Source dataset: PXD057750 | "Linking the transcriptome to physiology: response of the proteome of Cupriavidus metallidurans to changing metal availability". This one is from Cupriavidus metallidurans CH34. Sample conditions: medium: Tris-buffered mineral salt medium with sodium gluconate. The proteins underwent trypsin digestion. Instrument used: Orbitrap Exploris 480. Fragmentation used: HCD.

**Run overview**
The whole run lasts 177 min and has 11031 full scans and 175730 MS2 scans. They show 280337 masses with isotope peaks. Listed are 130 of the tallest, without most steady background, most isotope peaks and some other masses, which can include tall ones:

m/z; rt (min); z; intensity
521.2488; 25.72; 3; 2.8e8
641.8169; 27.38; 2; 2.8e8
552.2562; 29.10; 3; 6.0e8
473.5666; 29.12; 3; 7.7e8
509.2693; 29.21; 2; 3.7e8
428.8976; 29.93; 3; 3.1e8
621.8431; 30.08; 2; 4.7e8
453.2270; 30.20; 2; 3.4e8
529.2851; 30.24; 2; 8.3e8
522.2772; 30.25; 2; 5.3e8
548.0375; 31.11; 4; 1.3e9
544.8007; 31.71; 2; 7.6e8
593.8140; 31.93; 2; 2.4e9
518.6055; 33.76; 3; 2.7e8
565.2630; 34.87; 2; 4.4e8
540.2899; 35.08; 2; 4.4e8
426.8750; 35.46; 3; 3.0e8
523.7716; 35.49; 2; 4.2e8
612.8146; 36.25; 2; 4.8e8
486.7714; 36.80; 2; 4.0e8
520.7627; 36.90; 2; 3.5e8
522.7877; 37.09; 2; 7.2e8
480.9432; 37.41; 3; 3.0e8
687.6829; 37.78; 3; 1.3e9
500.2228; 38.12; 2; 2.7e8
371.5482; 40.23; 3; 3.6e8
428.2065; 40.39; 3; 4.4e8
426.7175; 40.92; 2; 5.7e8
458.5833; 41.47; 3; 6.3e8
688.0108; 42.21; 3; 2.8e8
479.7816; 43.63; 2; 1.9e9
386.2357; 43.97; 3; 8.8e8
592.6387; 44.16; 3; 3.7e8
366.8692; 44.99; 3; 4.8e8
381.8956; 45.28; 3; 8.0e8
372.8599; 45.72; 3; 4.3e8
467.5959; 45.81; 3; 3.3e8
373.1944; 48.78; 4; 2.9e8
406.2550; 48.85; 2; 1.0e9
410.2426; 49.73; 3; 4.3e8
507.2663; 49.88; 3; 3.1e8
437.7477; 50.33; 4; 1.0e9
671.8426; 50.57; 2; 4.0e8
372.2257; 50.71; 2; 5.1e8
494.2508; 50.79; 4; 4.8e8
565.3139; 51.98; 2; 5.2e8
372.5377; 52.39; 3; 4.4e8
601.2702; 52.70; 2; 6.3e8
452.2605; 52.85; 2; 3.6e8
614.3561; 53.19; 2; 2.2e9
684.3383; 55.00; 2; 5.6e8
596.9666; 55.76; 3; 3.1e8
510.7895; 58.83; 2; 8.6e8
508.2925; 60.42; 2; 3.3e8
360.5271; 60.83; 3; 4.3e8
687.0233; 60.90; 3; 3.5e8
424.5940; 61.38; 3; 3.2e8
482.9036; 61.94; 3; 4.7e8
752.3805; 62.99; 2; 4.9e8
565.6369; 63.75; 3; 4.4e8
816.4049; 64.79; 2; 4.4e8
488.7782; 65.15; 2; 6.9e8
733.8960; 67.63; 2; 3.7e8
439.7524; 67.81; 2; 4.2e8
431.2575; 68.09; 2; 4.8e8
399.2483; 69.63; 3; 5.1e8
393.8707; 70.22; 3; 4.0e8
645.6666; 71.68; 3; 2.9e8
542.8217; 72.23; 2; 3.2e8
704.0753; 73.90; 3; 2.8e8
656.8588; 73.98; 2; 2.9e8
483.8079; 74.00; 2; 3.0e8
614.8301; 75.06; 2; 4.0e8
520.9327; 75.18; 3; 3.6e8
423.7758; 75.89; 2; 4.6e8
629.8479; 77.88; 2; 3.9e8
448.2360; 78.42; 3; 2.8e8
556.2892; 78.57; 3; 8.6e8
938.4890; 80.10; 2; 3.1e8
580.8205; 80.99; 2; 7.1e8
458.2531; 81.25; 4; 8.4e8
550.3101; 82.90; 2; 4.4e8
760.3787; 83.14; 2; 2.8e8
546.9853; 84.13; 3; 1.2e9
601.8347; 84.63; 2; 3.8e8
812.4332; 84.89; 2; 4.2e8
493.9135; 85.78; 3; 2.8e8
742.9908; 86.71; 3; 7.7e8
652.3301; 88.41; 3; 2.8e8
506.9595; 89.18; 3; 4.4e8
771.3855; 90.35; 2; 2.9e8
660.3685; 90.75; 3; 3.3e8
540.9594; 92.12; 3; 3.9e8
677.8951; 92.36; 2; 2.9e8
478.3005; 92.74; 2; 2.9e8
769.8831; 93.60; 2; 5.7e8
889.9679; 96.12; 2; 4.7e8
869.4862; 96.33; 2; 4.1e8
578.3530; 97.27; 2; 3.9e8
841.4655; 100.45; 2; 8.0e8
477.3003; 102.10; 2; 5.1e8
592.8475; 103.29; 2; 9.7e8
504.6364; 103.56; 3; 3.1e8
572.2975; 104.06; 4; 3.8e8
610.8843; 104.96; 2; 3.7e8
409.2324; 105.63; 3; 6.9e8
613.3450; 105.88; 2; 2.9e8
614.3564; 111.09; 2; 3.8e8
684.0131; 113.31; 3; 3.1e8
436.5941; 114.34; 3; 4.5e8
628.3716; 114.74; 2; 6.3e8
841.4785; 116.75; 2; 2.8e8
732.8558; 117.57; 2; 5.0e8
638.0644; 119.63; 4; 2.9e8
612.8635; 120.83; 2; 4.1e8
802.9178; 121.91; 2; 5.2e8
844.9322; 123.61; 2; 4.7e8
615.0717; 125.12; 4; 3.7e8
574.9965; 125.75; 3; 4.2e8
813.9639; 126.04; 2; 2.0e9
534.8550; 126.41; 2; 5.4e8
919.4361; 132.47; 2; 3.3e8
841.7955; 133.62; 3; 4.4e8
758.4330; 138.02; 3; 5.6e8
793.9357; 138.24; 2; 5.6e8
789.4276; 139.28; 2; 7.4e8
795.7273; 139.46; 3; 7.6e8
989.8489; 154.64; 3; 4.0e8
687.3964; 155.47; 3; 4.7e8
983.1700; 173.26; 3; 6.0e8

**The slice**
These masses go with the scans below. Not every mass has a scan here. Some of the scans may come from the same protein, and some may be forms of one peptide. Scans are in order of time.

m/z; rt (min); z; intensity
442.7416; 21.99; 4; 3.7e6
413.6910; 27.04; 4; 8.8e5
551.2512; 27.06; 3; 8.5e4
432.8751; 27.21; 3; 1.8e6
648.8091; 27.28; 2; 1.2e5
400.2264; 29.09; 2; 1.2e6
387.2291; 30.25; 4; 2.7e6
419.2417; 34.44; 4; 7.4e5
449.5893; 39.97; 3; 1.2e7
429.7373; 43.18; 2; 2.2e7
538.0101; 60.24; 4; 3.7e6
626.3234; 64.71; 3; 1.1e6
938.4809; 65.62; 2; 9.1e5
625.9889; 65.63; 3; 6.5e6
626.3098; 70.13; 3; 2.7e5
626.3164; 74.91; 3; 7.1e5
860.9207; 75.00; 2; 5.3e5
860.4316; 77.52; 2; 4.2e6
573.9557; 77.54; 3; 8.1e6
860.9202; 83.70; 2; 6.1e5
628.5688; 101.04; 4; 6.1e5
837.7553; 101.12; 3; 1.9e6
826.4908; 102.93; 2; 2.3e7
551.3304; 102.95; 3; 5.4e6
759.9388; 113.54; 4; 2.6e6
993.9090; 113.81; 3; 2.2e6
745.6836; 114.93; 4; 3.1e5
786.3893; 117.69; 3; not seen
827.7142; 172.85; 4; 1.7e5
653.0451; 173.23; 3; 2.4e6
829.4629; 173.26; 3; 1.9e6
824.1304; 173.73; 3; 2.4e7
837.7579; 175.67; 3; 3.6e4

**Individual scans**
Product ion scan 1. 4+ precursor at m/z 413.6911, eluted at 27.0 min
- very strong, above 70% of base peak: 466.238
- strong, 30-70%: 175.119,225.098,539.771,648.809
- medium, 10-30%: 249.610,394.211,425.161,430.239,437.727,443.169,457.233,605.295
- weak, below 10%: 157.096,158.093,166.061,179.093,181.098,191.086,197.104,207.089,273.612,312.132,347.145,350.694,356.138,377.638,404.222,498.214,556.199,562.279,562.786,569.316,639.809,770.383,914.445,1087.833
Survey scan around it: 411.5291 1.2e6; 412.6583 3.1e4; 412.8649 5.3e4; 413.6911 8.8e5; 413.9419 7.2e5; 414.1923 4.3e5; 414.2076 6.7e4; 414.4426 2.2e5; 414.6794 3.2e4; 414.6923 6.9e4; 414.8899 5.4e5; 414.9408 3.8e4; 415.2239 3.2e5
Fragment assignments:
m/z 466.238: y9^2
m/z 225.098: int. SH
m/z 648.809: y12^2
m/z 539.771: y10^2
m/z 175.119: y1
m/z 430.239: y4
m/z 437.727: y8^2
m/z 394.211: y7^2
m/z 443.169: b4
m/z 605.295: y11^2
m/z 457.233: y9-H2O^2
m/z 425.161: b4-H2O
m/z 356.138: b3
m/z 197.104: int. SH-CO
m/z 350.694: y6^2
m/z 569.316: y5-NH3
m/z 191.086: a2
m/z 914.445: y9-NH3
m/z 158.093: y1-NH3
m/z 556.199: b5-H2O
m/z 207.089: int. SH-H2O
m/z 312.132: int. SHS
m/z 770.383: y7-NH3
Candidate: MSHSMFGSSNRPSAR, confident, 99%
From: NADP-dependent fused malic enzyme oxidoreductase phosphotransacetylase (maeB, Q1LQ12)

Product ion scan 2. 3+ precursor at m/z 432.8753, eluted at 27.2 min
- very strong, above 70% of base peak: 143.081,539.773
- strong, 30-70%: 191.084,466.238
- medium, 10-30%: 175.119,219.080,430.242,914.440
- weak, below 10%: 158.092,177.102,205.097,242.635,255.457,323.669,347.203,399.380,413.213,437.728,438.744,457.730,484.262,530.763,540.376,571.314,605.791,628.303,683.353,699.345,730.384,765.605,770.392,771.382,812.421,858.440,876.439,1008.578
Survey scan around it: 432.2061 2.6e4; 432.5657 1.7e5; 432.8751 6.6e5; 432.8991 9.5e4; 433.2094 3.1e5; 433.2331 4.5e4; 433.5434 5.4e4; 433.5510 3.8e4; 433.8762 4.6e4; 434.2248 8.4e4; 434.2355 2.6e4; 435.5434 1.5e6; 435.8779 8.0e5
Compared with scan 1, this peptide measures about 355.13 Da lighter. The peaks in common include that scan's y1, y4, y8^2, y9^2 and y10^2.
Fragment assignments:
m/z 539.773: y10^2
m/z 466.238: y9^2
m/z 191.084: a2
m/z 175.119: y1
m/z 430.242: y4
m/z 219.080: b2
m/z 914.440: y9-NH3
m/z 437.728: y8^2
m/z 205.097: int. FG
m/z 530.763: y10-H2O^2
m/z 158.092: y1-NH3
m/z 770.392: y7-NH3
m/z 683.353: y6-NH3
m/z 413.213: y4-NH3
m/z 457.730: y9-NH3^2
m/z 177.102: int. FG-CO
Candidate: SMFGSSNRPSAR, probable, 90%
From: NADP-dependent fused malic enzyme oxidoreductase phosphotransacetylase (maeB, Q1LQ12)

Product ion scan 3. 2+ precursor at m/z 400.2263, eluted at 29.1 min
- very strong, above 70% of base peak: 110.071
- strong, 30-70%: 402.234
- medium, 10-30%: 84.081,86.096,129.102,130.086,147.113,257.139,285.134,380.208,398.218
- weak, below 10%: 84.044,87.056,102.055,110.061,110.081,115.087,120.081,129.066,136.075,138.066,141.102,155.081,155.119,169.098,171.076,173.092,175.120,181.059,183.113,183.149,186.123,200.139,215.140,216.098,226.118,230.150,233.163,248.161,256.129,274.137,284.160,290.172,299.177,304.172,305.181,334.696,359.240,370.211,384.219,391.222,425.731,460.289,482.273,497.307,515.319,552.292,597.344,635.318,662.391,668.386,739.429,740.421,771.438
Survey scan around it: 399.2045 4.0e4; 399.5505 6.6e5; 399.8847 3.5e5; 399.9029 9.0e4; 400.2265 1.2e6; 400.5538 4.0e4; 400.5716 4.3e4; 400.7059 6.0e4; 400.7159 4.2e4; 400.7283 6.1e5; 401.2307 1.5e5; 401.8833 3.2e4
Fragment assignments:
m/z 110.071: imm(H)
m/z 402.234: y4
m/z 84.081: imm(K-NH3)
m/z 285.134: b2
m/z 129.102: y1-H2O
m/z 380.208: b3-H2O
m/z 86.096: imm(L/I)
m/z 130.086: y1-NH3
m/z 257.139: a2
m/z 147.113: y1
m/z 398.218: b3
m/z 384.219: y4-H2O
m/z 515.319: y5
m/z 662.391: y6
m/z 256.129: int. PGT
m/z 248.161: y2
m/z 552.292: b5
m/z 305.181: y3
m/z 230.150: y2-H2O
m/z 120.081: imm(F)
m/z 155.081: int. PG
m/z 391.222: p-H2O^2
m/z 497.307: y5-H2O
Candidate: HFLPGTK, confident, 99%
From: NADP-dependent fused malic enzyme oxidoreductase phosphotransacetylase (maeB, Q1LQ12)
Another precursor seems to contribute: TNLEAAHTIAR, 3+, precursor 399.55. Ions: y1 175.120, b2 216.098, y3 359.240, y4 460.289, y5 597.344, y6 668.386

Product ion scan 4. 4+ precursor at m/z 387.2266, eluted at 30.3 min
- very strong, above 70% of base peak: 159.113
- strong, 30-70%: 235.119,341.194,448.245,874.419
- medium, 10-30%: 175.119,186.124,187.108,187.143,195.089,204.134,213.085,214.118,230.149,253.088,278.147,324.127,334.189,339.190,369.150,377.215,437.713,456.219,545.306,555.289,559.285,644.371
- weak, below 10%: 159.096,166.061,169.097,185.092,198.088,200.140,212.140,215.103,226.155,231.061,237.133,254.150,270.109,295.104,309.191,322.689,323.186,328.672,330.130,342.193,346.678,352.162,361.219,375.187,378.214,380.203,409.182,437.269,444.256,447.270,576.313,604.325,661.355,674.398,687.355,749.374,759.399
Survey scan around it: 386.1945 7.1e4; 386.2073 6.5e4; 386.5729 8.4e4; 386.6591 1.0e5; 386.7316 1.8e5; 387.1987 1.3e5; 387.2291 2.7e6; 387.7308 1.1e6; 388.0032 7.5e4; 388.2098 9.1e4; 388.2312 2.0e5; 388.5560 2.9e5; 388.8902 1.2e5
Fragment assignments:
m/z 175.119: y1
m/z 559.285: y5-NH3
m/z 377.215: y3
m/z 200.140: b2
m/z 328.672: y6-NH3^2
m/z 437.269: b8^2
m/z 576.313: y5
Candidate: AKPVHILNPQATTR, probable, 85%; alternatively other, unlikely, 15%
From: NADP-dependent fused malic enzyme oxidoreductase phosphotransacetylase (maeB, Q1LQ12)

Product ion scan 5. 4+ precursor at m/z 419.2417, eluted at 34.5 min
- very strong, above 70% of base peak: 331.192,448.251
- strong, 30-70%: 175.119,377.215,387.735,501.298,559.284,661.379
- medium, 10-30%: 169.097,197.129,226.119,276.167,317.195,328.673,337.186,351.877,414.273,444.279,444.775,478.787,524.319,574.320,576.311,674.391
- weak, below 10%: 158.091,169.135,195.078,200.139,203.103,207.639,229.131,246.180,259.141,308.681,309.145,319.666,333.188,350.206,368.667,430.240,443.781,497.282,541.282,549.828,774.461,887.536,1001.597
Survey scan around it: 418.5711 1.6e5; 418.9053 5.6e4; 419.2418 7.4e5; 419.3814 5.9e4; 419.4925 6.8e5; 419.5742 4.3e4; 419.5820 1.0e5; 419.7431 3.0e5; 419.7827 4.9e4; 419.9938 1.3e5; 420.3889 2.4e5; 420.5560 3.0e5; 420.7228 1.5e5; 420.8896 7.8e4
Compared with scan 4, this peptide measures about 128.06 Da heavier. Shared peaks include that scan's y1, y3 and y5. Moved by the same mass, divided by the ion's charge: that scan's b8^2 to 501.298 (b10^2 here).
Fragment assignments:
m/z 448.251: y4
m/z 331.192: b7^2
m/z 501.298: b10^2
m/z 559.284: y5-NH3
m/z 377.215: y3
m/z 661.379: b7
m/z 175.119: y1
m/z 387.735: b8^2
m/z 197.129: int. PV
m/z 337.186: y6^2
m/z 328.673: y6-NH3^2
m/z 524.319: b6
m/z 576.311: y5
m/z 226.119: int. PQ
m/z 276.167: y2
m/z 444.279: b9^2
m/z 200.139: int. AK
m/z 430.240: y4-H2O
m/z 774.461: b8
m/z 259.141: y2-NH3
m/z 158.091: y1-NH3
m/z 1001.597: b10
m/z 549.828: b11^2
m/z 203.103: int. TT
m/z 169.135: int. PV-CO
Candidate: GAAKPVHILNPQATTR, confident, 99%
From: NADP-dependent fused malic enzyme oxidoreductase phosphotransacetylase (maeB, Q1LQ12)

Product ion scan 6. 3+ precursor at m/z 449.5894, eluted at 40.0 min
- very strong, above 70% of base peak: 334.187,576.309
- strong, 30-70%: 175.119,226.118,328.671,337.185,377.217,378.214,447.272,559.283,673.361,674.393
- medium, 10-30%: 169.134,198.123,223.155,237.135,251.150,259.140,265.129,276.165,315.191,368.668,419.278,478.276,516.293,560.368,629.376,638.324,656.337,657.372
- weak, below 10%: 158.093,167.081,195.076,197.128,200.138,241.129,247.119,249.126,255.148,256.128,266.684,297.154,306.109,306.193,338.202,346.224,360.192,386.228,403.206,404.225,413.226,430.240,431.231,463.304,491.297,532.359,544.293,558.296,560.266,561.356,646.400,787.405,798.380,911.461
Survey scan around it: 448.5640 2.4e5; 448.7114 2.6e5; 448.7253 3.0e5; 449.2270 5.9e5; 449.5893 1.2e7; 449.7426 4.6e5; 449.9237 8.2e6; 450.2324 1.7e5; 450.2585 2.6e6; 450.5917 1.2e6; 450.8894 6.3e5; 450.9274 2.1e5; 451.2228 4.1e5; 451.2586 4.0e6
Relative to scan 4, this peptide measures about 199.13 Da lighter. The peaks in common include that scan's y1, y3 and y5.
Fragment assignments:
m/z 334.187: b3
m/z 576.309: y5
m/z 559.283: y5-NH3
m/z 674.393: b6
m/z 337.185: y6^2
m/z 673.361: y6
m/z 447.272: b4
m/z 226.118: int. PQ
m/z 175.119: y1
m/z 328.671: y6-NH3^2
m/z 377.217: y3
m/z 223.155: int. HI-CO
m/z 259.140: y2-NH3
m/z 169.134: a2
m/z 251.150: int. HI
m/z 198.123: int. PQ-CO
m/z 419.278: a4
m/z 276.165: y2
m/z 656.337: y6-NH3
m/z 478.276: int. HILN
m/z 657.372: b6-NH3
m/z 237.135: int. VH
m/z 558.296: y5-H2O
m/z 430.240: y4-H2O
m/z 158.093: y1-NH3
m/z 360.192: y3-NH3
m/z 646.400: a6
m/z 297.154: int. PQA
m/z 386.228: b7^2
m/z 787.405: y7
m/z 197.128: b2
m/z 306.193: a3
m/z 463.304: int. VHIL
Candidate: PVHILNPQATTR, confident, 99%
From: NADP-dependent fused malic enzyme oxidoreductase phosphotransacetylase (maeB, Q1LQ12)

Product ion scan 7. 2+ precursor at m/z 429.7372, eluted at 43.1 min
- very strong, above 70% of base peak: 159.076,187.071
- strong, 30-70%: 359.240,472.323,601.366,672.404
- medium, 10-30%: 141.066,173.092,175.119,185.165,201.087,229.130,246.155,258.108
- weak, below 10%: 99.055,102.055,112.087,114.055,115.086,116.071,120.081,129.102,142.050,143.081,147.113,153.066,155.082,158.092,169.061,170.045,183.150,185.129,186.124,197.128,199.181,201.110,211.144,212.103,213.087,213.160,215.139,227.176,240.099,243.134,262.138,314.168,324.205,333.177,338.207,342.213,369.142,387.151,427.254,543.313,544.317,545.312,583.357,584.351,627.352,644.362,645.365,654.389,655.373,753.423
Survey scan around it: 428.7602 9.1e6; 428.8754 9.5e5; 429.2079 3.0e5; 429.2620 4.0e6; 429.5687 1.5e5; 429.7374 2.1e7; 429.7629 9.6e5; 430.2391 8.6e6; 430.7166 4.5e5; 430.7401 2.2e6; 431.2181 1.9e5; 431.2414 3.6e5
Fragment assignments:
m/z 159.076: a2
m/z 187.071: b2
m/z 672.404: y6
m/z 472.323: y4
m/z 601.366: y5
m/z 359.240: y3
m/z 175.119: y1
m/z 201.087: int. AE
m/z 258.108: b3
m/z 246.155: y2
m/z 173.092: int. AE-CO
m/z 229.130: y2-NH3
m/z 583.357: y5-H2O
m/z 342.213: y3-NH3
m/z 314.168: int. AEI
m/z 387.151: b4
m/z 102.055: imm(E)
m/z 115.086: int. AA-CO
m/z 158.092: y1-NH3
m/z 143.081: int. AA
m/z 215.139: int. EI-CO
m/z 199.181: int. IL-CO
m/z 243.134: int. EI
m/z 169.061: b2-H2O
m/z 654.389: y6-H2O
m/z 655.373: y6-NH3
m/z 185.129: int. LA
m/z 427.254: int. AEIL
m/z 240.099: b3-H2O
m/z 112.087: imm(R-NH3)
m/z 227.176: int. IL
m/z 369.142: b4-H2O
Candidate: DAAEILAR, confident, 99%
From: NADP-dependent fused malic enzyme oxidoreductase phosphotransacetylase (maeB, Q1LQ12)

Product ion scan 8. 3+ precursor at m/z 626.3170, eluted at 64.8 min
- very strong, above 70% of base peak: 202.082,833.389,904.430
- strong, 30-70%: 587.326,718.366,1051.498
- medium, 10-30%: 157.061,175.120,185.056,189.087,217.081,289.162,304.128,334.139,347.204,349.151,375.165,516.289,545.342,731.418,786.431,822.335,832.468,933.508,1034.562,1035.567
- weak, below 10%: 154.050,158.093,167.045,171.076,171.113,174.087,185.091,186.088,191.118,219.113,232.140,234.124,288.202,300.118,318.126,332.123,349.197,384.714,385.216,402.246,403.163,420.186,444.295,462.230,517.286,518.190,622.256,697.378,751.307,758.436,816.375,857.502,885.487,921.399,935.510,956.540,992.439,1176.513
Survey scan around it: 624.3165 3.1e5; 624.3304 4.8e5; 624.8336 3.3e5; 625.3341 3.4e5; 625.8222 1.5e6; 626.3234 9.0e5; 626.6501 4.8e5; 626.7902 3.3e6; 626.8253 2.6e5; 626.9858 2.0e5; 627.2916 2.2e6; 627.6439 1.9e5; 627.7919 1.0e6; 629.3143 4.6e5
Fragment assignments:
m/z 175.120: y1
m/z 786.431: b7
m/z 347.204: y3
m/z 822.335: y7
m/z 956.540: b9
m/z 921.399: y8
m/z 992.439: y9
m/z 885.487: b8
m/z 622.256: y5
m/z 384.714: b7-H2O^2
m/z 349.197: b6-H2O^2
m/z 403.163: y7-NH3^2
m/z 462.230: y4
m/z 751.307: y6
m/z 857.502: a8
m/z 697.378: b6-H2O
m/z 158.093: y1-NH3
m/z 758.436: a7
Candidate: RIVNMTAVAVAEC[Carbamidomethyl]N[Deamidated]ATR, probable, 90%
From: NADP-dependent fused malic enzyme oxidoreductase phosphotransacetylase (maeB, Q1LQ12)

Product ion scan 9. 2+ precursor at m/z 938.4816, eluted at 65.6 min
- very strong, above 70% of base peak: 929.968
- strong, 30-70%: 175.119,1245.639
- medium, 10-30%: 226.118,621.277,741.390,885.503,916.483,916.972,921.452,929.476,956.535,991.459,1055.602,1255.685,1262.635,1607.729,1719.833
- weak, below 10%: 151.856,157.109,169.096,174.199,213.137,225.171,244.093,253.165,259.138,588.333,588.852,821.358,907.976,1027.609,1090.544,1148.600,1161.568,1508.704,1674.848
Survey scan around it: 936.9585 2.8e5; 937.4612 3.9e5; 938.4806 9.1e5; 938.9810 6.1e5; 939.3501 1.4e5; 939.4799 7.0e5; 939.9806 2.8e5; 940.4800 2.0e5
Against scan 8, this peptide measures about 0.98 Da lighter. Shared peaks include that scan's b8, b9 and y1. Shifted by that mass: that scan's y5 to 621.277, y7 to 821.358, y9 to 991.459.
Fragment assignments:
m/z 929.968: p-NH3^2
m/z 175.119: y1
m/z 1255.685: b12
m/z 991.459: y9
m/z 621.277: y5
m/z 929.476: p-H2O^2
m/z 1719.833: y16
m/z 885.503: b8
m/z 956.535: b9
m/z 1055.602: b10
m/z 821.358: y7
m/z 1027.609: a10
m/z 1161.568: y11
m/z 1090.544: y10
m/z 259.138: y2-NH3
m/z 253.165: b2-NH3
m/z 157.109: y1-H2O
Candidate: RIVNMTAVAVAEC[Carbamidomethyl]NATR, confident, 99%
From: NADP-dependent fused malic enzyme oxidoreductase phosphotransacetylase (maeB, Q1LQ12)

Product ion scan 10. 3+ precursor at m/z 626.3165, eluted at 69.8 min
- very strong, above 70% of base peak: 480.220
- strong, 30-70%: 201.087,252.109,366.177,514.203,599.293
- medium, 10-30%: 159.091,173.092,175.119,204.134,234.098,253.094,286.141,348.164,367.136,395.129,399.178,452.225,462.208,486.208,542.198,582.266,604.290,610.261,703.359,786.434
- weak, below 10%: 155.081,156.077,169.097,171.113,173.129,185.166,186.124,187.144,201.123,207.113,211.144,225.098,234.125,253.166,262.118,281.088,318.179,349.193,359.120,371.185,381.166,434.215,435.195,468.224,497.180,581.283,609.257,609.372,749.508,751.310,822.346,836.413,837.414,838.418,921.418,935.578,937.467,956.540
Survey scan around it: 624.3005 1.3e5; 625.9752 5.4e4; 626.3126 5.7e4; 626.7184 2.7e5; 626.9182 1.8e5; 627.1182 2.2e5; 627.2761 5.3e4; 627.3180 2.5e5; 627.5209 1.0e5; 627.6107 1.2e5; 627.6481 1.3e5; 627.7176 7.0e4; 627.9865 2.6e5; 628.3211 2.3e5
The same precursor as scan 8, but 5 min later. Recurring here: that scan's b7, b9, y1, y6, y7 and y8.
Fragment assignments:
m/z 175.119: y1
m/z 786.434: b7
m/z 822.346: y7
m/z 956.540: b9
m/z 921.418: y8
m/z 751.310: y6
m/z 253.166: b2-NH3
m/z 349.193: b6-H2O^2
Candidate: RIVNMTAVAVAEC[Carbamidomethyl]N[Deamidated]ATR, possible, 60%; alternatively other, possible, 40%
From: NADP-dependent fused malic enzyme oxidoreductase phosphotransacetylase (maeB, Q1LQ12), if the peptide is right

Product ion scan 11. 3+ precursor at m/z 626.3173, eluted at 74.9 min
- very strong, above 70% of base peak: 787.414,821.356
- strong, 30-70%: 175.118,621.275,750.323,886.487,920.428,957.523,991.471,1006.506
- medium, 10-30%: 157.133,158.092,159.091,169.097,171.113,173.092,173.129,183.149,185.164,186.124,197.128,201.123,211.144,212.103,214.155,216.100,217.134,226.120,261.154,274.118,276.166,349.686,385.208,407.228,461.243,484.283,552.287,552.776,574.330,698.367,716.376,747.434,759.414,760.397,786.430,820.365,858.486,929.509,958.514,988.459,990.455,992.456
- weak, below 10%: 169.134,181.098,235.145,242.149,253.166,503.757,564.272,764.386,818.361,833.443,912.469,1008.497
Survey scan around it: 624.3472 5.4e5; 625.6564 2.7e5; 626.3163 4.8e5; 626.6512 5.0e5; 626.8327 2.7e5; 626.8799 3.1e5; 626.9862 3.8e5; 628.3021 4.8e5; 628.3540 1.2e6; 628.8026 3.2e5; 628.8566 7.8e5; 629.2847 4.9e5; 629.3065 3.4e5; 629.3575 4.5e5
Compared with scan 9, this peptide measures about 0.98 Da heavier. Shared peaks include that scan's y1, y5, y7 and y9. Moved by the same mass: that scan's b8 to 886.487, b9 to 957.523.
Fragment assignments:
m/z 821.356: y7
m/z 787.414: b7
m/z 175.118: y1
m/z 957.523: b9
m/z 750.323: y6
m/z 920.428: y8
m/z 991.471: y9
m/z 886.487: b8
m/z 621.275: y5
m/z 171.113: int. AV
m/z 484.283: b4
m/z 349.686: b6-H2O^2
m/z 385.208: b7-H2O^2
m/z 716.376: b6
m/z 173.092: int. TA
m/z 858.486: a8
m/z 698.367: b6-H2O
m/z 759.414: a7
m/z 276.166: y2
m/z 158.092: y1-NH3
m/z 461.243: y4
m/z 242.149: int. AVA
m/z 253.166: b2-NH3
Candidate: RIVN[Deamidated]MTAVAVAEC[Carbamidomethyl]NATR, probable, 90%
From: NADP-dependent fused malic enzyme oxidoreductase phosphotransacetylase (maeB, Q1LQ12)

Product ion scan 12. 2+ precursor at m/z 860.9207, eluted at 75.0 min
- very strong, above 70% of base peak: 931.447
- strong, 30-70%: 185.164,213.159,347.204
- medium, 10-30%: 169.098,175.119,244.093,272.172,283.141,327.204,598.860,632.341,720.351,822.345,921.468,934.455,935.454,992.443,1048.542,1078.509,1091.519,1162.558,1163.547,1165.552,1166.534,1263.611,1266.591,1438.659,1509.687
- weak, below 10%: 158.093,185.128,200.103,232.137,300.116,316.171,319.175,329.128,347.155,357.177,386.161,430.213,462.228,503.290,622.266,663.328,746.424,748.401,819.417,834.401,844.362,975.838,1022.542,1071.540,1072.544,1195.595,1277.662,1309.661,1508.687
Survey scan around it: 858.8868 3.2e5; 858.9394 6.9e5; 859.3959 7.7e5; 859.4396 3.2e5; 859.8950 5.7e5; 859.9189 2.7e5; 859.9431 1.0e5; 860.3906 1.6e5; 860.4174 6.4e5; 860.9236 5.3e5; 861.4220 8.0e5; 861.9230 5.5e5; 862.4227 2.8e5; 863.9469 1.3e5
Against scan 8, this peptide measures about 156.10 Da lighter. The peaks in common include that scan's y1, y3, y4, y5, y7 and y9.
Fragment assignments:
m/z 185.164: a2
m/z 347.204: y3
m/z 213.159: b2
m/z 992.443: y9
m/z 175.119: y1
m/z 1162.558: y11
m/z 1091.519: y10
m/z 327.204: b3
m/z 1263.611: y12
m/z 822.345: y7
m/z 1508.687: y14
m/z 462.228: y4
m/z 622.266: y5
m/z 158.093: y1-NH3
Candidate: IVNMTAVAVAEC[Carbamidomethyl]N[Deamidated]ATR, confident, 99%
From: NADP-dependent fused malic enzyme oxidoreductase phosphotransacetylase (maeB, Q1LQ12)

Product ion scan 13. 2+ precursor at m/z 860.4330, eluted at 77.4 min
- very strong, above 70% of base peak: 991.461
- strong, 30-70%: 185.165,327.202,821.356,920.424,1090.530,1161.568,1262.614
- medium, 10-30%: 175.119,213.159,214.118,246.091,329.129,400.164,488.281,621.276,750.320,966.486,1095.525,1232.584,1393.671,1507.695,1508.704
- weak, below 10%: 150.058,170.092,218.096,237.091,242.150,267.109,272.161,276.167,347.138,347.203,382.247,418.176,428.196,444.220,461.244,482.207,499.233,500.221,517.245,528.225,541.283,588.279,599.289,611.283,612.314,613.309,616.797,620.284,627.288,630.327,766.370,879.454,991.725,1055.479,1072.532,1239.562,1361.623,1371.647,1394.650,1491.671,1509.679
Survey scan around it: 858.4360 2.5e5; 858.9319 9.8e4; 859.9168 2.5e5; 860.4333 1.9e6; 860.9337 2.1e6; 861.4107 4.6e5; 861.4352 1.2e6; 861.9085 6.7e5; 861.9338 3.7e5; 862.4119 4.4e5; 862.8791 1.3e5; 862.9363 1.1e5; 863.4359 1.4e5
Relative to scan 12, this peptide measures about 0.98 Da lighter. The peaks in common include scan 12's b2, b3, y1 and y3. Shifted by that mass: that scan's y4 to 461.244, y5 to 621.276, y7 to 821.356, y9 to 991.461, y10 to 1090.530.
Fragment assignments:
m/z 991.461: y9
m/z 1090.530: y10
m/z 1161.568: y11
m/z 821.356: y7
m/z 920.424: y8
m/z 327.202: b3
m/z 1262.614: y12
m/z 185.165: a2
m/z 213.159: b2
m/z 214.118: int. VN
m/z 175.119: y1
m/z 621.276: y5
m/z 750.320: y6
m/z 246.091: int. NM
m/z 1508.704: y14 M+1
m/z 329.129: int. NMT-H2O
m/z 1507.695: y14
m/z 347.138: int. NMT
m/z 418.176: int. NMTA
m/z 218.096: int. NM-CO
m/z 612.314: b6-H2O
m/z 347.203: y3
m/z 461.244: y4
m/z 276.167: y2
m/z 272.161: int. TAV
m/z 630.327: b6
m/z 444.220: y4-NH3
m/z 541.283: b5-H2O
m/z 242.150: int. AVA
Candidate: IVNMTAVAVAEC[Carbamidomethyl]NATR, confident, 99%
From: NADP-dependent fused malic enzyme oxidoreductase phosphotransacetylase (maeB, Q1LQ12)

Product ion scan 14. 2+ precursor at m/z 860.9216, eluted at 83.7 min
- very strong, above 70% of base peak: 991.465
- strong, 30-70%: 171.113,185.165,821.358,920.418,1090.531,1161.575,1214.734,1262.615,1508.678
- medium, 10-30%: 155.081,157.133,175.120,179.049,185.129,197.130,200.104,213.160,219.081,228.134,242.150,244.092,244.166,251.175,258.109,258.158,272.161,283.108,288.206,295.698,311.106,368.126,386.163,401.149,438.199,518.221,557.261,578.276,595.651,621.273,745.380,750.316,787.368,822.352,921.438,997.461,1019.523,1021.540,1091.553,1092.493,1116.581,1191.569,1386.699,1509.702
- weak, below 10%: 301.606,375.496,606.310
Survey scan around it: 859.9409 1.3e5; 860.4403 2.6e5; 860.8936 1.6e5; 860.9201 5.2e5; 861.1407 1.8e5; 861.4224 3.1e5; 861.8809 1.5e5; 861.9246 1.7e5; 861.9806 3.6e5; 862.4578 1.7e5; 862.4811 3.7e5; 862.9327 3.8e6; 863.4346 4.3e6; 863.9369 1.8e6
Same precursor as scan 12, but 9 min later. A modification may sit on another residue here, which would move the fragments between the two sites. Recurring here: scan 12's b2, y1 and y14.
Fragment assignments:
m/z 991.465: y9
m/z 1262.615: y12
m/z 185.165: a2
m/z 821.358: y7
m/z 1090.531: y10
m/z 171.113: int. AV
m/z 1508.678: y14
m/z 1161.575: y11
m/z 920.418: y8
m/z 621.273: y5
m/z 242.150: int. AVA
m/z 175.120: y1
m/z 213.160: b2
m/z 750.316: y6
m/z 272.161: int. TAV
m/z 258.158: y2-H2O
Candidate: IVN[Deamidated]MTAVAVAEC[Carbamidomethyl]NATR, probable, 90%
From: NADP-dependent fused malic enzyme oxidoreductase phosphotransacetylase (maeB, Q1LQ12)

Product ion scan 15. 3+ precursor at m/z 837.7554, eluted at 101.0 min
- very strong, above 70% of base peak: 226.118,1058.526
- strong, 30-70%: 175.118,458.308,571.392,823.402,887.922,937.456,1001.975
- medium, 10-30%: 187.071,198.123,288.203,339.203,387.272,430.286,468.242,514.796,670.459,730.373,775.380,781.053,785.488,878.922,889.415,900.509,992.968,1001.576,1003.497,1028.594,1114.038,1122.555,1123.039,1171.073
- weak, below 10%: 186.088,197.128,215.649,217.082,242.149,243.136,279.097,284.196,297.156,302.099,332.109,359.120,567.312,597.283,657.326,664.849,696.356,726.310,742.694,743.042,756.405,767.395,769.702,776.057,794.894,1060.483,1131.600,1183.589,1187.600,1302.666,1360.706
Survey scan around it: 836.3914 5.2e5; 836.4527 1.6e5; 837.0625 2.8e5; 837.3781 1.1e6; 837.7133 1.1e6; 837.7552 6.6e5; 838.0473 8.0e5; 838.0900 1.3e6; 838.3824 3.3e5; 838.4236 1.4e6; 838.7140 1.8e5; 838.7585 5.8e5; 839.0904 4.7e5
Fragment assignments:
m/z 226.118: int. PQ
m/z 1058.526: y19^2
m/z 1001.975: y18^2
m/z 937.456: y17^2
m/z 823.402: y15^2
m/z 887.922: y16^2
m/z 175.118: y1
m/z 339.203: int. PQL
m/z 1171.073: y21^2
m/z 198.123: int. PQ-CO
m/z 468.242: int. PQLE
m/z 514.796: y9^2
m/z 430.286: y3
m/z 1114.038: y20-NH3^2
m/z 730.373: y13^2
m/z 1122.555: y20^2
m/z 1028.594: y9
m/z 992.968: y18-H2O^2
m/z 187.071: int. EG
m/z 878.922: y16-H2O^2
m/z 781.053: y21^3
m/z 284.196: int. ALV
m/z 242.149: int. QL
m/z 215.649: y3^2
m/z 794.894: y14^2
m/z 567.312: int. PQLEV
m/z 186.088: int. QG
m/z 696.356: int. PQLEVE
m/z 297.156: int. APQ
m/z 243.136: int. LE
m/z 664.849: y12^2
m/z 756.405: y6-NH3
m/z 657.326: y5-NH3
m/z 1183.589: b11
Candidate: VAPQLEVEGEMQGDAALVEDVRR, confident, 99%
From: NADP-dependent fused malic enzyme oxidoreductase phosphotransacetylase (maeB, Q1LQ12)

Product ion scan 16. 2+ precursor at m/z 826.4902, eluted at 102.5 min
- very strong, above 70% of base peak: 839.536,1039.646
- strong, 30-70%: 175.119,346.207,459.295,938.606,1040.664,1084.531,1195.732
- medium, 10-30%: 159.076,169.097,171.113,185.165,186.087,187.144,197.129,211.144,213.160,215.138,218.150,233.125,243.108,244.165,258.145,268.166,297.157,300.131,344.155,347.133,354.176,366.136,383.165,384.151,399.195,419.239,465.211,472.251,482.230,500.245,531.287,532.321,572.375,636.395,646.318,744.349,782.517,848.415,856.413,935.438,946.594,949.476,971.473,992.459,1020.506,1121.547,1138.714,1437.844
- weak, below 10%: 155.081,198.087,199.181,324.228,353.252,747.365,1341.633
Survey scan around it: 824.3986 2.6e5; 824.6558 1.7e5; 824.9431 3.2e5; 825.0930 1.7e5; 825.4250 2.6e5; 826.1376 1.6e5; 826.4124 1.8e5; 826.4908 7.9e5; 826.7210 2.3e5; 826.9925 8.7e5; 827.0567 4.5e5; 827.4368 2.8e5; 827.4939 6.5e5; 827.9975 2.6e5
Fragment assignments:
m/z 839.536: y9
m/z 1039.646: y11
m/z 346.207: y4
m/z 1195.732: y13
m/z 459.295: y5
m/z 938.606: y10
m/z 187.144: a2
m/z 243.108: int. GGQ
m/z 215.138: b2
m/z 344.155: int. TGGQ
m/z 782.517: y8
m/z 572.375: y6
m/z 186.087: int. GQ
m/z 159.076: int. TG
m/z 244.165: a3
m/z 211.144: int. PI
m/z 1437.844: y16
m/z 268.166: int. GPI
m/z 1138.714: y12
m/z 197.129: b2-H2O
m/z 300.131: int. GGQG
m/z 171.113: int. LG
m/z 218.150: y2
m/z 258.145: int. GVT
m/z 324.228: int. PIL
m/z 155.081: int. GP
Candidate: ITGGQGVTVGPILLGAAK, confident, 99%
From: NADP-dependent fused malic enzyme oxidoreductase phosphotransacetylase (maeB, Q1LQ12)

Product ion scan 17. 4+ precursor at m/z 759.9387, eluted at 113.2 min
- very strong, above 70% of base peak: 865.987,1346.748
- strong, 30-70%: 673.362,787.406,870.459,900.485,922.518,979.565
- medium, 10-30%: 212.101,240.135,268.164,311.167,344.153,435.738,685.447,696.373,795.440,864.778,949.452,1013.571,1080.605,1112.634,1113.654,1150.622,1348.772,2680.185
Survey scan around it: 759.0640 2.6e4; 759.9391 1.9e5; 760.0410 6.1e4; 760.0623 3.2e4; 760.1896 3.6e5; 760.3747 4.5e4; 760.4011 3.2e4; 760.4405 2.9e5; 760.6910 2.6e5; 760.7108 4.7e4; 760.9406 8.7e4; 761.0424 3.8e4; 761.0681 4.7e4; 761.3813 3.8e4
Fragment assignments:
m/z 1346.748: y12
m/z 865.987: y16^2
m/z 900.485: y8
m/z 787.406: y7
m/z 922.518: y17^2
m/z 673.362: y6
m/z 870.459: b10
m/z 1112.634: y21^2
m/z 1013.571: y9
m/z 1150.622: y10
m/z 1080.605: b12
m/z 696.373: b8-H2O
m/z 344.153: int. TGGQ
m/z 795.440: b9-H2O
m/z 268.164: int. GPI
m/z 311.167: b4-H2O
m/z 212.101: int. NP
Candidate: ITGGQGVTVGPILLGAAK[Carbamidomethyl]PVHILNPQATTR, unlikely, 35%; alternatively other, likely, 65%
From: NADP-dependent fused malic enzyme oxidoreductase phosphotransacetylase (maeB, Q1LQ12), if the peptide is right

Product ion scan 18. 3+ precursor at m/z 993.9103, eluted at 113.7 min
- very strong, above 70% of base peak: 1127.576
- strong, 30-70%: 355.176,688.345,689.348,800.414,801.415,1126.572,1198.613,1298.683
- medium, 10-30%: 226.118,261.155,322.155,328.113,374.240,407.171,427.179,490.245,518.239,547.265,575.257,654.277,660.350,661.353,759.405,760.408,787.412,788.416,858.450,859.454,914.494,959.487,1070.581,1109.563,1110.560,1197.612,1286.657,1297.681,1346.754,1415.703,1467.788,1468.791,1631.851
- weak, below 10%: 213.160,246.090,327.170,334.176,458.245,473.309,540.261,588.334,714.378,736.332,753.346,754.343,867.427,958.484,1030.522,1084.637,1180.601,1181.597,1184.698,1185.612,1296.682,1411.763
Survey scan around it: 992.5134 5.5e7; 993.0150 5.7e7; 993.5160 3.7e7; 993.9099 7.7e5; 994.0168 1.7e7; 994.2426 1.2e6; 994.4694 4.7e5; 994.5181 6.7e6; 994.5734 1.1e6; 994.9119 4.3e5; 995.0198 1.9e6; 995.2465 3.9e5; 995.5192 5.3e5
Fragment assignments:
m/z 787.412: y7
m/z 1346.754: y12
m/z 714.378: b8
Candidate: ITGGQGVTVGPILLGAAKPVHILNPQATTR, possible, 60%; alternatively other, possible, 40%
From: NADP-dependent fused malic enzyme oxidoreductase phosphotransacetylase (maeB, Q1LQ12), if the peptide is right
Another precursor seems to contribute: LVMNIETDGVISPEEAIR, 2+, precursor 993.51. Ions: b2 213.160, b4 458.245, b7 801.415, y8 914.494, y10 1070.581, b11 1185.612, y12 1286.657, y13 1415.703

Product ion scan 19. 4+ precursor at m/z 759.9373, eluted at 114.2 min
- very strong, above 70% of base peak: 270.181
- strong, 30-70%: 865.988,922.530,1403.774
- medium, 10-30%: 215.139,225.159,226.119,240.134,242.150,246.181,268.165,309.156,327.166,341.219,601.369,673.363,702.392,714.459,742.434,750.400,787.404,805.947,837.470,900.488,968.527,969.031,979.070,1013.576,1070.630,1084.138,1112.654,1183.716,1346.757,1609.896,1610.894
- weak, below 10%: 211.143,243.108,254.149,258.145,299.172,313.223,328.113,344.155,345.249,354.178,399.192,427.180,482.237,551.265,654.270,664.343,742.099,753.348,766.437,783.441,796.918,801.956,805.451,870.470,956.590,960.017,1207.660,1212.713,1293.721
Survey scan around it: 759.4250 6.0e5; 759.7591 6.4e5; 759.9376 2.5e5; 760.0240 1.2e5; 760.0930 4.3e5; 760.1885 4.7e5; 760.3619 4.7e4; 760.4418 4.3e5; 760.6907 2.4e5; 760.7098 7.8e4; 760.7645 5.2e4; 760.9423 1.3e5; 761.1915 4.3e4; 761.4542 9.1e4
Fragment assignments:
m/z 865.988: y16^2
m/z 1403.774: y12
m/z 922.530: y17^2
m/z 900.488: y8
m/z 1112.654: y21^2
m/z 673.363: y6
m/z 979.070: y18^2
m/z 341.219: int. ILN
m/z 787.404: y7
m/z 702.392: y12^2
m/z 1013.576: y9
m/z 268.165: int. GPI
m/z 240.134: int. GVT-H2O
m/z 215.139: b2
m/z 242.150: int. LGA
m/z 1084.138: y20^2
m/z 742.434: y21^3 M+1
m/z 1346.757: b15-NH3
m/z 837.470: y15^2
m/z 870.470: b10
m/z 1207.660: y10
m/z 344.155: int. TGGQ
m/z 766.437: y13^2
m/z 254.149: b3-H2O
m/z 742.099: y21^3
m/z 258.145: int. GVT
m/z 801.956: y14^2
m/z 1212.713: y23^2
m/z 243.108: int. GGQ
Candidate: ITGGQGVTVGPILLGAAKPVH[Carbamidomethyl]ILNPQATTR, probable, 90%
From: NADP-dependent fused malic enzyme oxidoreductase phosphotransacetylase (maeB, Q1LQ12)

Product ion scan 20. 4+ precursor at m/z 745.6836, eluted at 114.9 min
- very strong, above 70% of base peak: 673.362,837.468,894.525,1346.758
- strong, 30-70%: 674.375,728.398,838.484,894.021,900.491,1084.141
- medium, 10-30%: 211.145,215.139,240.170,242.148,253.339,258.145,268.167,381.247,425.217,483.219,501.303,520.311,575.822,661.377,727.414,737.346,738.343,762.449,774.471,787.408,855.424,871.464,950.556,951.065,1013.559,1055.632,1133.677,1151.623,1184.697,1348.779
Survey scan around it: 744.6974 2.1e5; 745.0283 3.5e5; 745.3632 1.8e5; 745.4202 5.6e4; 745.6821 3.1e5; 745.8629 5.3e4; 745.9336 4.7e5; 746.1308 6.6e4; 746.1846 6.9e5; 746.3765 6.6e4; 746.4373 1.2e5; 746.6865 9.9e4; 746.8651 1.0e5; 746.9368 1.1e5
Relative to scan 19, the neutral mass is about 57.01 Da lighter. Shared peaks include scan 19's b2, y6, y7 and y8. Shifted by that mass, divided by the ion's charge: that scan's y12 to 1346.758, y17^2 to 894.021, y18^2 to 950.556, y20^2 to 1055.632, y21^2 to 1084.141.
Fragment assignments:
m/z 1346.758: y12
m/z 673.362: y6
m/z 900.491: y8
m/z 1084.141: y21^2
m/z 894.021: y17^2
m/z 951.065: y18^2 M+1
m/z 787.408: y7
m/z 215.139: b2
m/z 1133.677: y22^2
m/z 950.556: y18^2
m/z 1055.632: y20^2
m/z 381.247: int. GPIL
m/z 211.145: int. PI
m/z 575.822: y10^2
m/z 242.148: int. LGA
m/z 268.167: int. GPI
m/z 258.145: int. GVT
Candidate: ITGGQGVTVGPILLGAAKPVHILNPQATTR, probable, 90%
From: NADP-dependent fused malic enzyme oxidoreductase phosphotransacetylase (maeB, Q1LQ12)

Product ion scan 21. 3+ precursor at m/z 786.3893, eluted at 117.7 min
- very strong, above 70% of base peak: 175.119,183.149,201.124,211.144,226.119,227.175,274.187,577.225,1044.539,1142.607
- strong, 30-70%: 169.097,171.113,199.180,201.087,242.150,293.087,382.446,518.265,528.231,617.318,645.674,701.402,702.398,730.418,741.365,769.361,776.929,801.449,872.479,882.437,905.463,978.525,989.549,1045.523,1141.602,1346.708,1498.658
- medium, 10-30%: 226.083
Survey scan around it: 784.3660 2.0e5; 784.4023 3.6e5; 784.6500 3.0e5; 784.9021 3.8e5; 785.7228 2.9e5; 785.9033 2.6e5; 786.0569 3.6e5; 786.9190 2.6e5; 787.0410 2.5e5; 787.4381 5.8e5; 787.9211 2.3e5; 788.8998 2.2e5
Fragment assignments:
m/z 1044.539: y10
m/z 274.187: y2
m/z 175.119: y1
m/z 171.113: b2
m/z 617.318: y5
m/z 730.418: y6
m/z 905.463: b9-H2O
m/z 801.449: y7
m/z 872.479: y8
m/z 518.265: y4
Candidate: VAPQLEVEGEMQGDAALVEDVR picked at isotope +2, probable, 90%
From: NADP-dependent fused malic enzyme oxidoreductase phosphotransacetylase (maeB, Q1LQ12)

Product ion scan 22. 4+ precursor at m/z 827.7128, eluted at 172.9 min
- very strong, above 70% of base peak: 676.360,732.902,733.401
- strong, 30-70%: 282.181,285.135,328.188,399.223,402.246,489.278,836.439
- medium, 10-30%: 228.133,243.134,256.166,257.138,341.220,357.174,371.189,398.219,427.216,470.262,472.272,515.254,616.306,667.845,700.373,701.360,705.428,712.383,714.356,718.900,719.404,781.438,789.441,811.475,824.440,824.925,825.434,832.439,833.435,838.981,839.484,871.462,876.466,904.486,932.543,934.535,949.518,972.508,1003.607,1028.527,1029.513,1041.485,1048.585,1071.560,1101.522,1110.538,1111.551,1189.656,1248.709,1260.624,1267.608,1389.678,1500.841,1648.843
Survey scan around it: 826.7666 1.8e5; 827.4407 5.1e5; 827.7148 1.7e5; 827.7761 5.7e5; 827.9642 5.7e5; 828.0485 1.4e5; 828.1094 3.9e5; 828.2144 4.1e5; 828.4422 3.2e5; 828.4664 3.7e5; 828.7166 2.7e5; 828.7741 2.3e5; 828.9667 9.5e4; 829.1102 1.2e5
Fragment assignments: nothing assigned
Candidate: unassigned

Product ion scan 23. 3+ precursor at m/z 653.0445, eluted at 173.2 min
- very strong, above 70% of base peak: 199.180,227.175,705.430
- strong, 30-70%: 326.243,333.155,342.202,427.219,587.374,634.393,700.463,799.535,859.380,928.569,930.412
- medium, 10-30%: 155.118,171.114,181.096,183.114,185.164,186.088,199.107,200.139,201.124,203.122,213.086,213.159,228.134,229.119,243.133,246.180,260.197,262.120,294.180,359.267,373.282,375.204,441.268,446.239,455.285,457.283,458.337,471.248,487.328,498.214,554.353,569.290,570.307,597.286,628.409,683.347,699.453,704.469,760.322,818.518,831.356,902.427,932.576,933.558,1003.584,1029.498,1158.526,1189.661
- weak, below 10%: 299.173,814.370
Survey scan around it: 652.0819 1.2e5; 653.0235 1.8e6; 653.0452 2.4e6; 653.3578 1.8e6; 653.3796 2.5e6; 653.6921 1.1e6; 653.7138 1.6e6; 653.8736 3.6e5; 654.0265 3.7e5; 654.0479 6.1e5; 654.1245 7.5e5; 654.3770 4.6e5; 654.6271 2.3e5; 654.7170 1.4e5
Fragment assignments:
m/z 227.175: b2
m/z 705.430: y6
m/z 199.180: a2
m/z 326.243: b3
m/z 427.219: int. PTLD
m/z 634.393: y5
m/z 333.155: int. AFN
m/z 818.518: y7
m/z 446.239: int. NIAF
m/z 260.197: y2
m/z 487.328: y4
m/z 1003.584: y9
m/z 1189.661: y11
m/z 375.204: int. FNL
m/z 569.290: int. PTLDAA
m/z 373.282: y3
m/z 457.283: b4
m/z 299.173: int. ANI
Candidate: LLVMPTLDAANIAFNLLK, confident, 99%
From: NADP-dependent fused malic enzyme oxidoreductase phosphotransacetylase (maeB, Q1LQ12)

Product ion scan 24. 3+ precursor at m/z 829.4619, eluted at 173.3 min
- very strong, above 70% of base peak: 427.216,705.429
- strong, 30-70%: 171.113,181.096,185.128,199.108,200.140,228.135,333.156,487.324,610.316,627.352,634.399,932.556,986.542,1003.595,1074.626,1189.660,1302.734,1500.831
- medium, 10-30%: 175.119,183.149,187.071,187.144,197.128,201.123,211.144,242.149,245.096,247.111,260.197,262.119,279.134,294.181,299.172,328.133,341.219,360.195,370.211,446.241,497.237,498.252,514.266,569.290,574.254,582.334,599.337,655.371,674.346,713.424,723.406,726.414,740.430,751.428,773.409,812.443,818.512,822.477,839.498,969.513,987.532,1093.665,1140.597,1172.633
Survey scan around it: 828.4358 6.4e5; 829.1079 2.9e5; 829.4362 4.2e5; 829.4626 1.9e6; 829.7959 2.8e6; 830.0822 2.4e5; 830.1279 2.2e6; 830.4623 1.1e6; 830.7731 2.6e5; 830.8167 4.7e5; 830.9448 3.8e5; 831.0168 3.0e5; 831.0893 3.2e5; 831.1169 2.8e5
Compared with scan 23, this peptide measures about 529.25 Da heavier. Shared peaks include that scan's y2, y4, y5, y6, y7, y9 and y11. Moved by the same mass: that scan's b4 to 986.542 (b10 here).
Fragment assignments:
m/z 705.429: y6
m/z 427.216: int. PTLD
m/z 1189.660: y11
m/z 185.128: b2
m/z 171.113: int. PT-CO
m/z 181.096: int. PT-H2O
m/z 1003.595: y9
m/z 986.542: b10
m/z 199.108: int. PT
m/z 634.399: y5
m/z 1500.831: y14
m/z 627.352: b7
m/z 1074.626: y10
m/z 228.135: int. NL
m/z 932.556: y8
m/z 1302.734: y12
m/z 610.316: b7-NH3
m/z 200.140: int. NL-CO
m/z 487.324: y4
m/z 333.156: int. AFN
m/z 839.498: b9
m/z 446.241: int. NIAF
m/z 497.237: b6-NH3
m/z 818.512: y7
m/z 740.430: b8
m/z 260.197: y2
m/z 514.266: b6
m/z 299.172: int. ANL
m/z 187.144: y3^2
m/z 723.406: b8-NH3
m/z 498.252: int. PTLDA
m/z 242.149: b3
m/z 360.195: int. LVM[Oxidation]
m/z 341.219: int. NLL
m/z 569.290: int. PTLDAA
m/z 245.096: int. M[Oxidation]P
m/z 1172.633: y11-NH3
m/z 187.071: int. DA
m/z 969.513: b10-NH3
m/z 247.111: int. VM[Oxidation]
m/z 822.477: b9-NH3
m/z 262.119: int. FN
m/z 370.211: int. AANI
Candidate: LAGSANLLVM[Oxidation]PTLDAANIAFNLLK, confident, 99%
From: NADP-dependent fused malic enzyme oxidoreductase phosphotransacetylase (maeB, Q1LQ12)

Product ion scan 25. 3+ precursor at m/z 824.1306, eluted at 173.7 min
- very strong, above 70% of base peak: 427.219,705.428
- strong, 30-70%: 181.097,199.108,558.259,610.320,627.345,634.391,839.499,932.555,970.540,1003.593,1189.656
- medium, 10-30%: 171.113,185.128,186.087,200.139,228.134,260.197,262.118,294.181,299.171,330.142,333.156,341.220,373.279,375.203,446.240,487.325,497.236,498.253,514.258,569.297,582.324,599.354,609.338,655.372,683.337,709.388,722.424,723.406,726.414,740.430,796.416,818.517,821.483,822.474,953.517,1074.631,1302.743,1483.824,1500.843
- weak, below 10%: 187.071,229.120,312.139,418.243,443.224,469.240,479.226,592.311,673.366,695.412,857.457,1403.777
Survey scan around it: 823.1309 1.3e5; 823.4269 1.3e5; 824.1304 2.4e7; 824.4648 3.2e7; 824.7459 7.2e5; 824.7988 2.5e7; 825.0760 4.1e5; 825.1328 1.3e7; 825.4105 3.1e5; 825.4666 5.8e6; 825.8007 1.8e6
Against scan 24, the neutral mass is about 15.99 Da lighter. Shared peaks include scan 24's y6, y7, y8, y9, y10, y11, y12 and y14. Shifted by that mass: that scan's b10 to 970.540.
Fragment assignments:
m/z 427.219: int. PTLD
m/z 705.428: y6
m/z 932.555: y8
m/z 839.499: b9
m/z 1189.656: y11
m/z 1003.593: y9
m/z 627.345: b7
m/z 634.391: y5
m/z 199.108: int. PT
m/z 970.540: b10
m/z 610.320: b7-NH3
m/z 181.097: int. PT-H2O
m/z 818.517: y7
m/z 822.474: b9-NH3
m/z 333.156: int. AFN
m/z 446.240: int. NIAF
m/z 260.197: y2
m/z 171.113: int. PT-CO
m/z 1074.631: y10
m/z 487.325: y4
m/z 740.430: b8
m/z 228.134: int. NL
m/z 185.128: b2
m/z 299.171: int. ANL
m/z 1500.843: y14
m/z 723.406: b8-NH3
m/z 200.139: int. NL-CO
m/z 497.236: b6-NH3
m/z 341.220: int. NLL
m/z 498.253: int. PTLDA
m/z 514.258: b6
m/z 375.203: int. FNL
m/z 262.118: int. FN
m/z 953.517: b10-NH3
m/z 821.483: b9-H2O
m/z 1302.743: y12
m/z 186.087: int. AN
m/z 609.338: b7-H2O
m/z 373.279: y3
m/z 599.354: a7
m/z 330.142: int. GSAN
m/z 722.424: b8-H2O
m/z 1483.824: y14-NH3
m/z 857.457: y16-NH3^2
m/z 187.071: int. DA
m/z 1403.777: y13
m/z 229.120: int. LD
Candidate: LAGSANLLVMPTLDAANIAFNLLK, confident, 99%
From: NADP-dependent fused malic enzyme oxidoreductase phosphotransacetylase (maeB, Q1LQ12)

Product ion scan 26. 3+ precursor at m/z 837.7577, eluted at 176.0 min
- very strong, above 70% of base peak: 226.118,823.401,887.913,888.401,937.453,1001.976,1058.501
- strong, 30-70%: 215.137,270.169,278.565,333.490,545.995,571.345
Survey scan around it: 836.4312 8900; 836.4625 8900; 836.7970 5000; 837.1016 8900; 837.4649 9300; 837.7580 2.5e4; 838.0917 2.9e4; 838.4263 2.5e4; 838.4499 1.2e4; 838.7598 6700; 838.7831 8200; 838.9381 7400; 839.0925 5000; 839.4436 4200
Same precursor as scan 15, but 75 min later. Shared peaks include that scan's y15^2, y16^2, y17^2 and y18^2.
Fragment assignments:
m/z 1001.976: y18^2
m/z 226.118: int. PQ
m/z 823.401: y15^2
m/z 887.913: y16^2
m/z 1058.501: y19^2
m/z 937.453: y17^2
Candidate: VAPQLEVEGEMQGDAALVEDVRR, possible, 60%; alternatively other, possible, 40%
From: NADP-dependent fused malic enzyme oxidoreductase phosphotransacetylase (maeB, Q1LQ12), if the peptide is right

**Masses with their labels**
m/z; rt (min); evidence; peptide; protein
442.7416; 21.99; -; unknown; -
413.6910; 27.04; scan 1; MSHSMFGSSNRPSAR; maeB
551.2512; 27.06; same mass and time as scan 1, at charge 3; MSHSMFGSSNRPSAR; maeB
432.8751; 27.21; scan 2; SMFGSSNRPSAR; maeB
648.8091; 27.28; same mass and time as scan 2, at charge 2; SMFGSSNRPSAR; maeB
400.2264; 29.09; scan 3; HFLPGTK; maeB
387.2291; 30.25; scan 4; AKPVHILNPQATTR; maeB
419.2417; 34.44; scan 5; GAAKPVHILNPQATTR; maeB
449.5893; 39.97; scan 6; PVHILNPQATTR; maeB
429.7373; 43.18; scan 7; DAAEILAR; maeB
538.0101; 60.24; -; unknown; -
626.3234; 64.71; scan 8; RIVNMTAVAVAEC[Carbamidomethyl]N[Deamidated]ATR; maeB
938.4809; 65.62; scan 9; RIVNMTAVAVAEC[Carbamidomethyl]NATR; maeB
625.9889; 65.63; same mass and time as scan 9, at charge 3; RIVNMTAVAVAEC[Carbamidomethyl]NATR; maeB
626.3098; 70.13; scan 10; RIVNMTAVAVAEC[Carbamidomethyl]N[Deamidated]ATR (uncertain); maeB, if the peptide is right
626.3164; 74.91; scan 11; RIVN[Deamidated]MTAVAVAEC[Carbamidomethyl]NATR; maeB
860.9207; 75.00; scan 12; IVNMTAVAVAEC[Carbamidomethyl]N[Deamidated]ATR; maeB
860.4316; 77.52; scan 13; IVNMTAVAVAEC[Carbamidomethyl]NATR; maeB
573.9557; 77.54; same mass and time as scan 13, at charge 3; IVNMTAVAVAEC[Carbamidomethyl]NATR; maeB
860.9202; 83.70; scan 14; IVN[Deamidated]MTAVAVAEC[Carbamidomethyl]NATR; maeB
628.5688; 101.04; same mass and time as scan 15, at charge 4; VAPQLEVEGEMQGDAALVEDVRR; maeB
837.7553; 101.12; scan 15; VAPQLEVEGEMQGDAALVEDVRR; maeB
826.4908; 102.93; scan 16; ITGGQGVTVGPILLGAAK; maeB
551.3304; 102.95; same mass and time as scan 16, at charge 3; ITGGQGVTVGPILLGAAK; maeB
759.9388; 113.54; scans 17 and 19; ITGGQGVTVGPILLGAAKPVH[Carbamidomethyl]ILNPQATTR; maeB
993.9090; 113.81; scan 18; ITGGQGVTVGPILLGAAKPVHILNPQATTR (uncertain); maeB, if the peptide is right
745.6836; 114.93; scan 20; ITGGQGVTVGPILLGAAKPVHILNPQATTR; maeB
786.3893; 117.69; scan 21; VAPQLEVEGEMQGDAALVEDVR picked at isotope +2; maeB
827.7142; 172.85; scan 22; unknown; -
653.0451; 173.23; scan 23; LLVMPTLDAANIAFNLLK; maeB
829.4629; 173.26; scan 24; LAGSANLLVM[Oxidation]PTLDAANIAFNLLK; maeB
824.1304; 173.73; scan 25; LAGSANLLVMPTLDAANIAFNLLK; maeB
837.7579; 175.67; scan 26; VAPQLEVEGEMQGDAALVEDVRR (uncertain); maeB, if the peptide is right

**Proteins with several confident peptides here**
- Scans 1, 2, 3, 4, 5, 6, 7, 8, 9, 11, 12, 13, 14, 15, 16, 19, 20, 21, 23, 24 and 25: 15 peptides of NADP-dependent fused malic enzyme oxidoreductase phosphotransacetylase (maeB, Q1LQ12). These scans cover residues 647-661 and 665-773 of its 773 residues. Scans 10, 17, 18 and 26 may belong here too.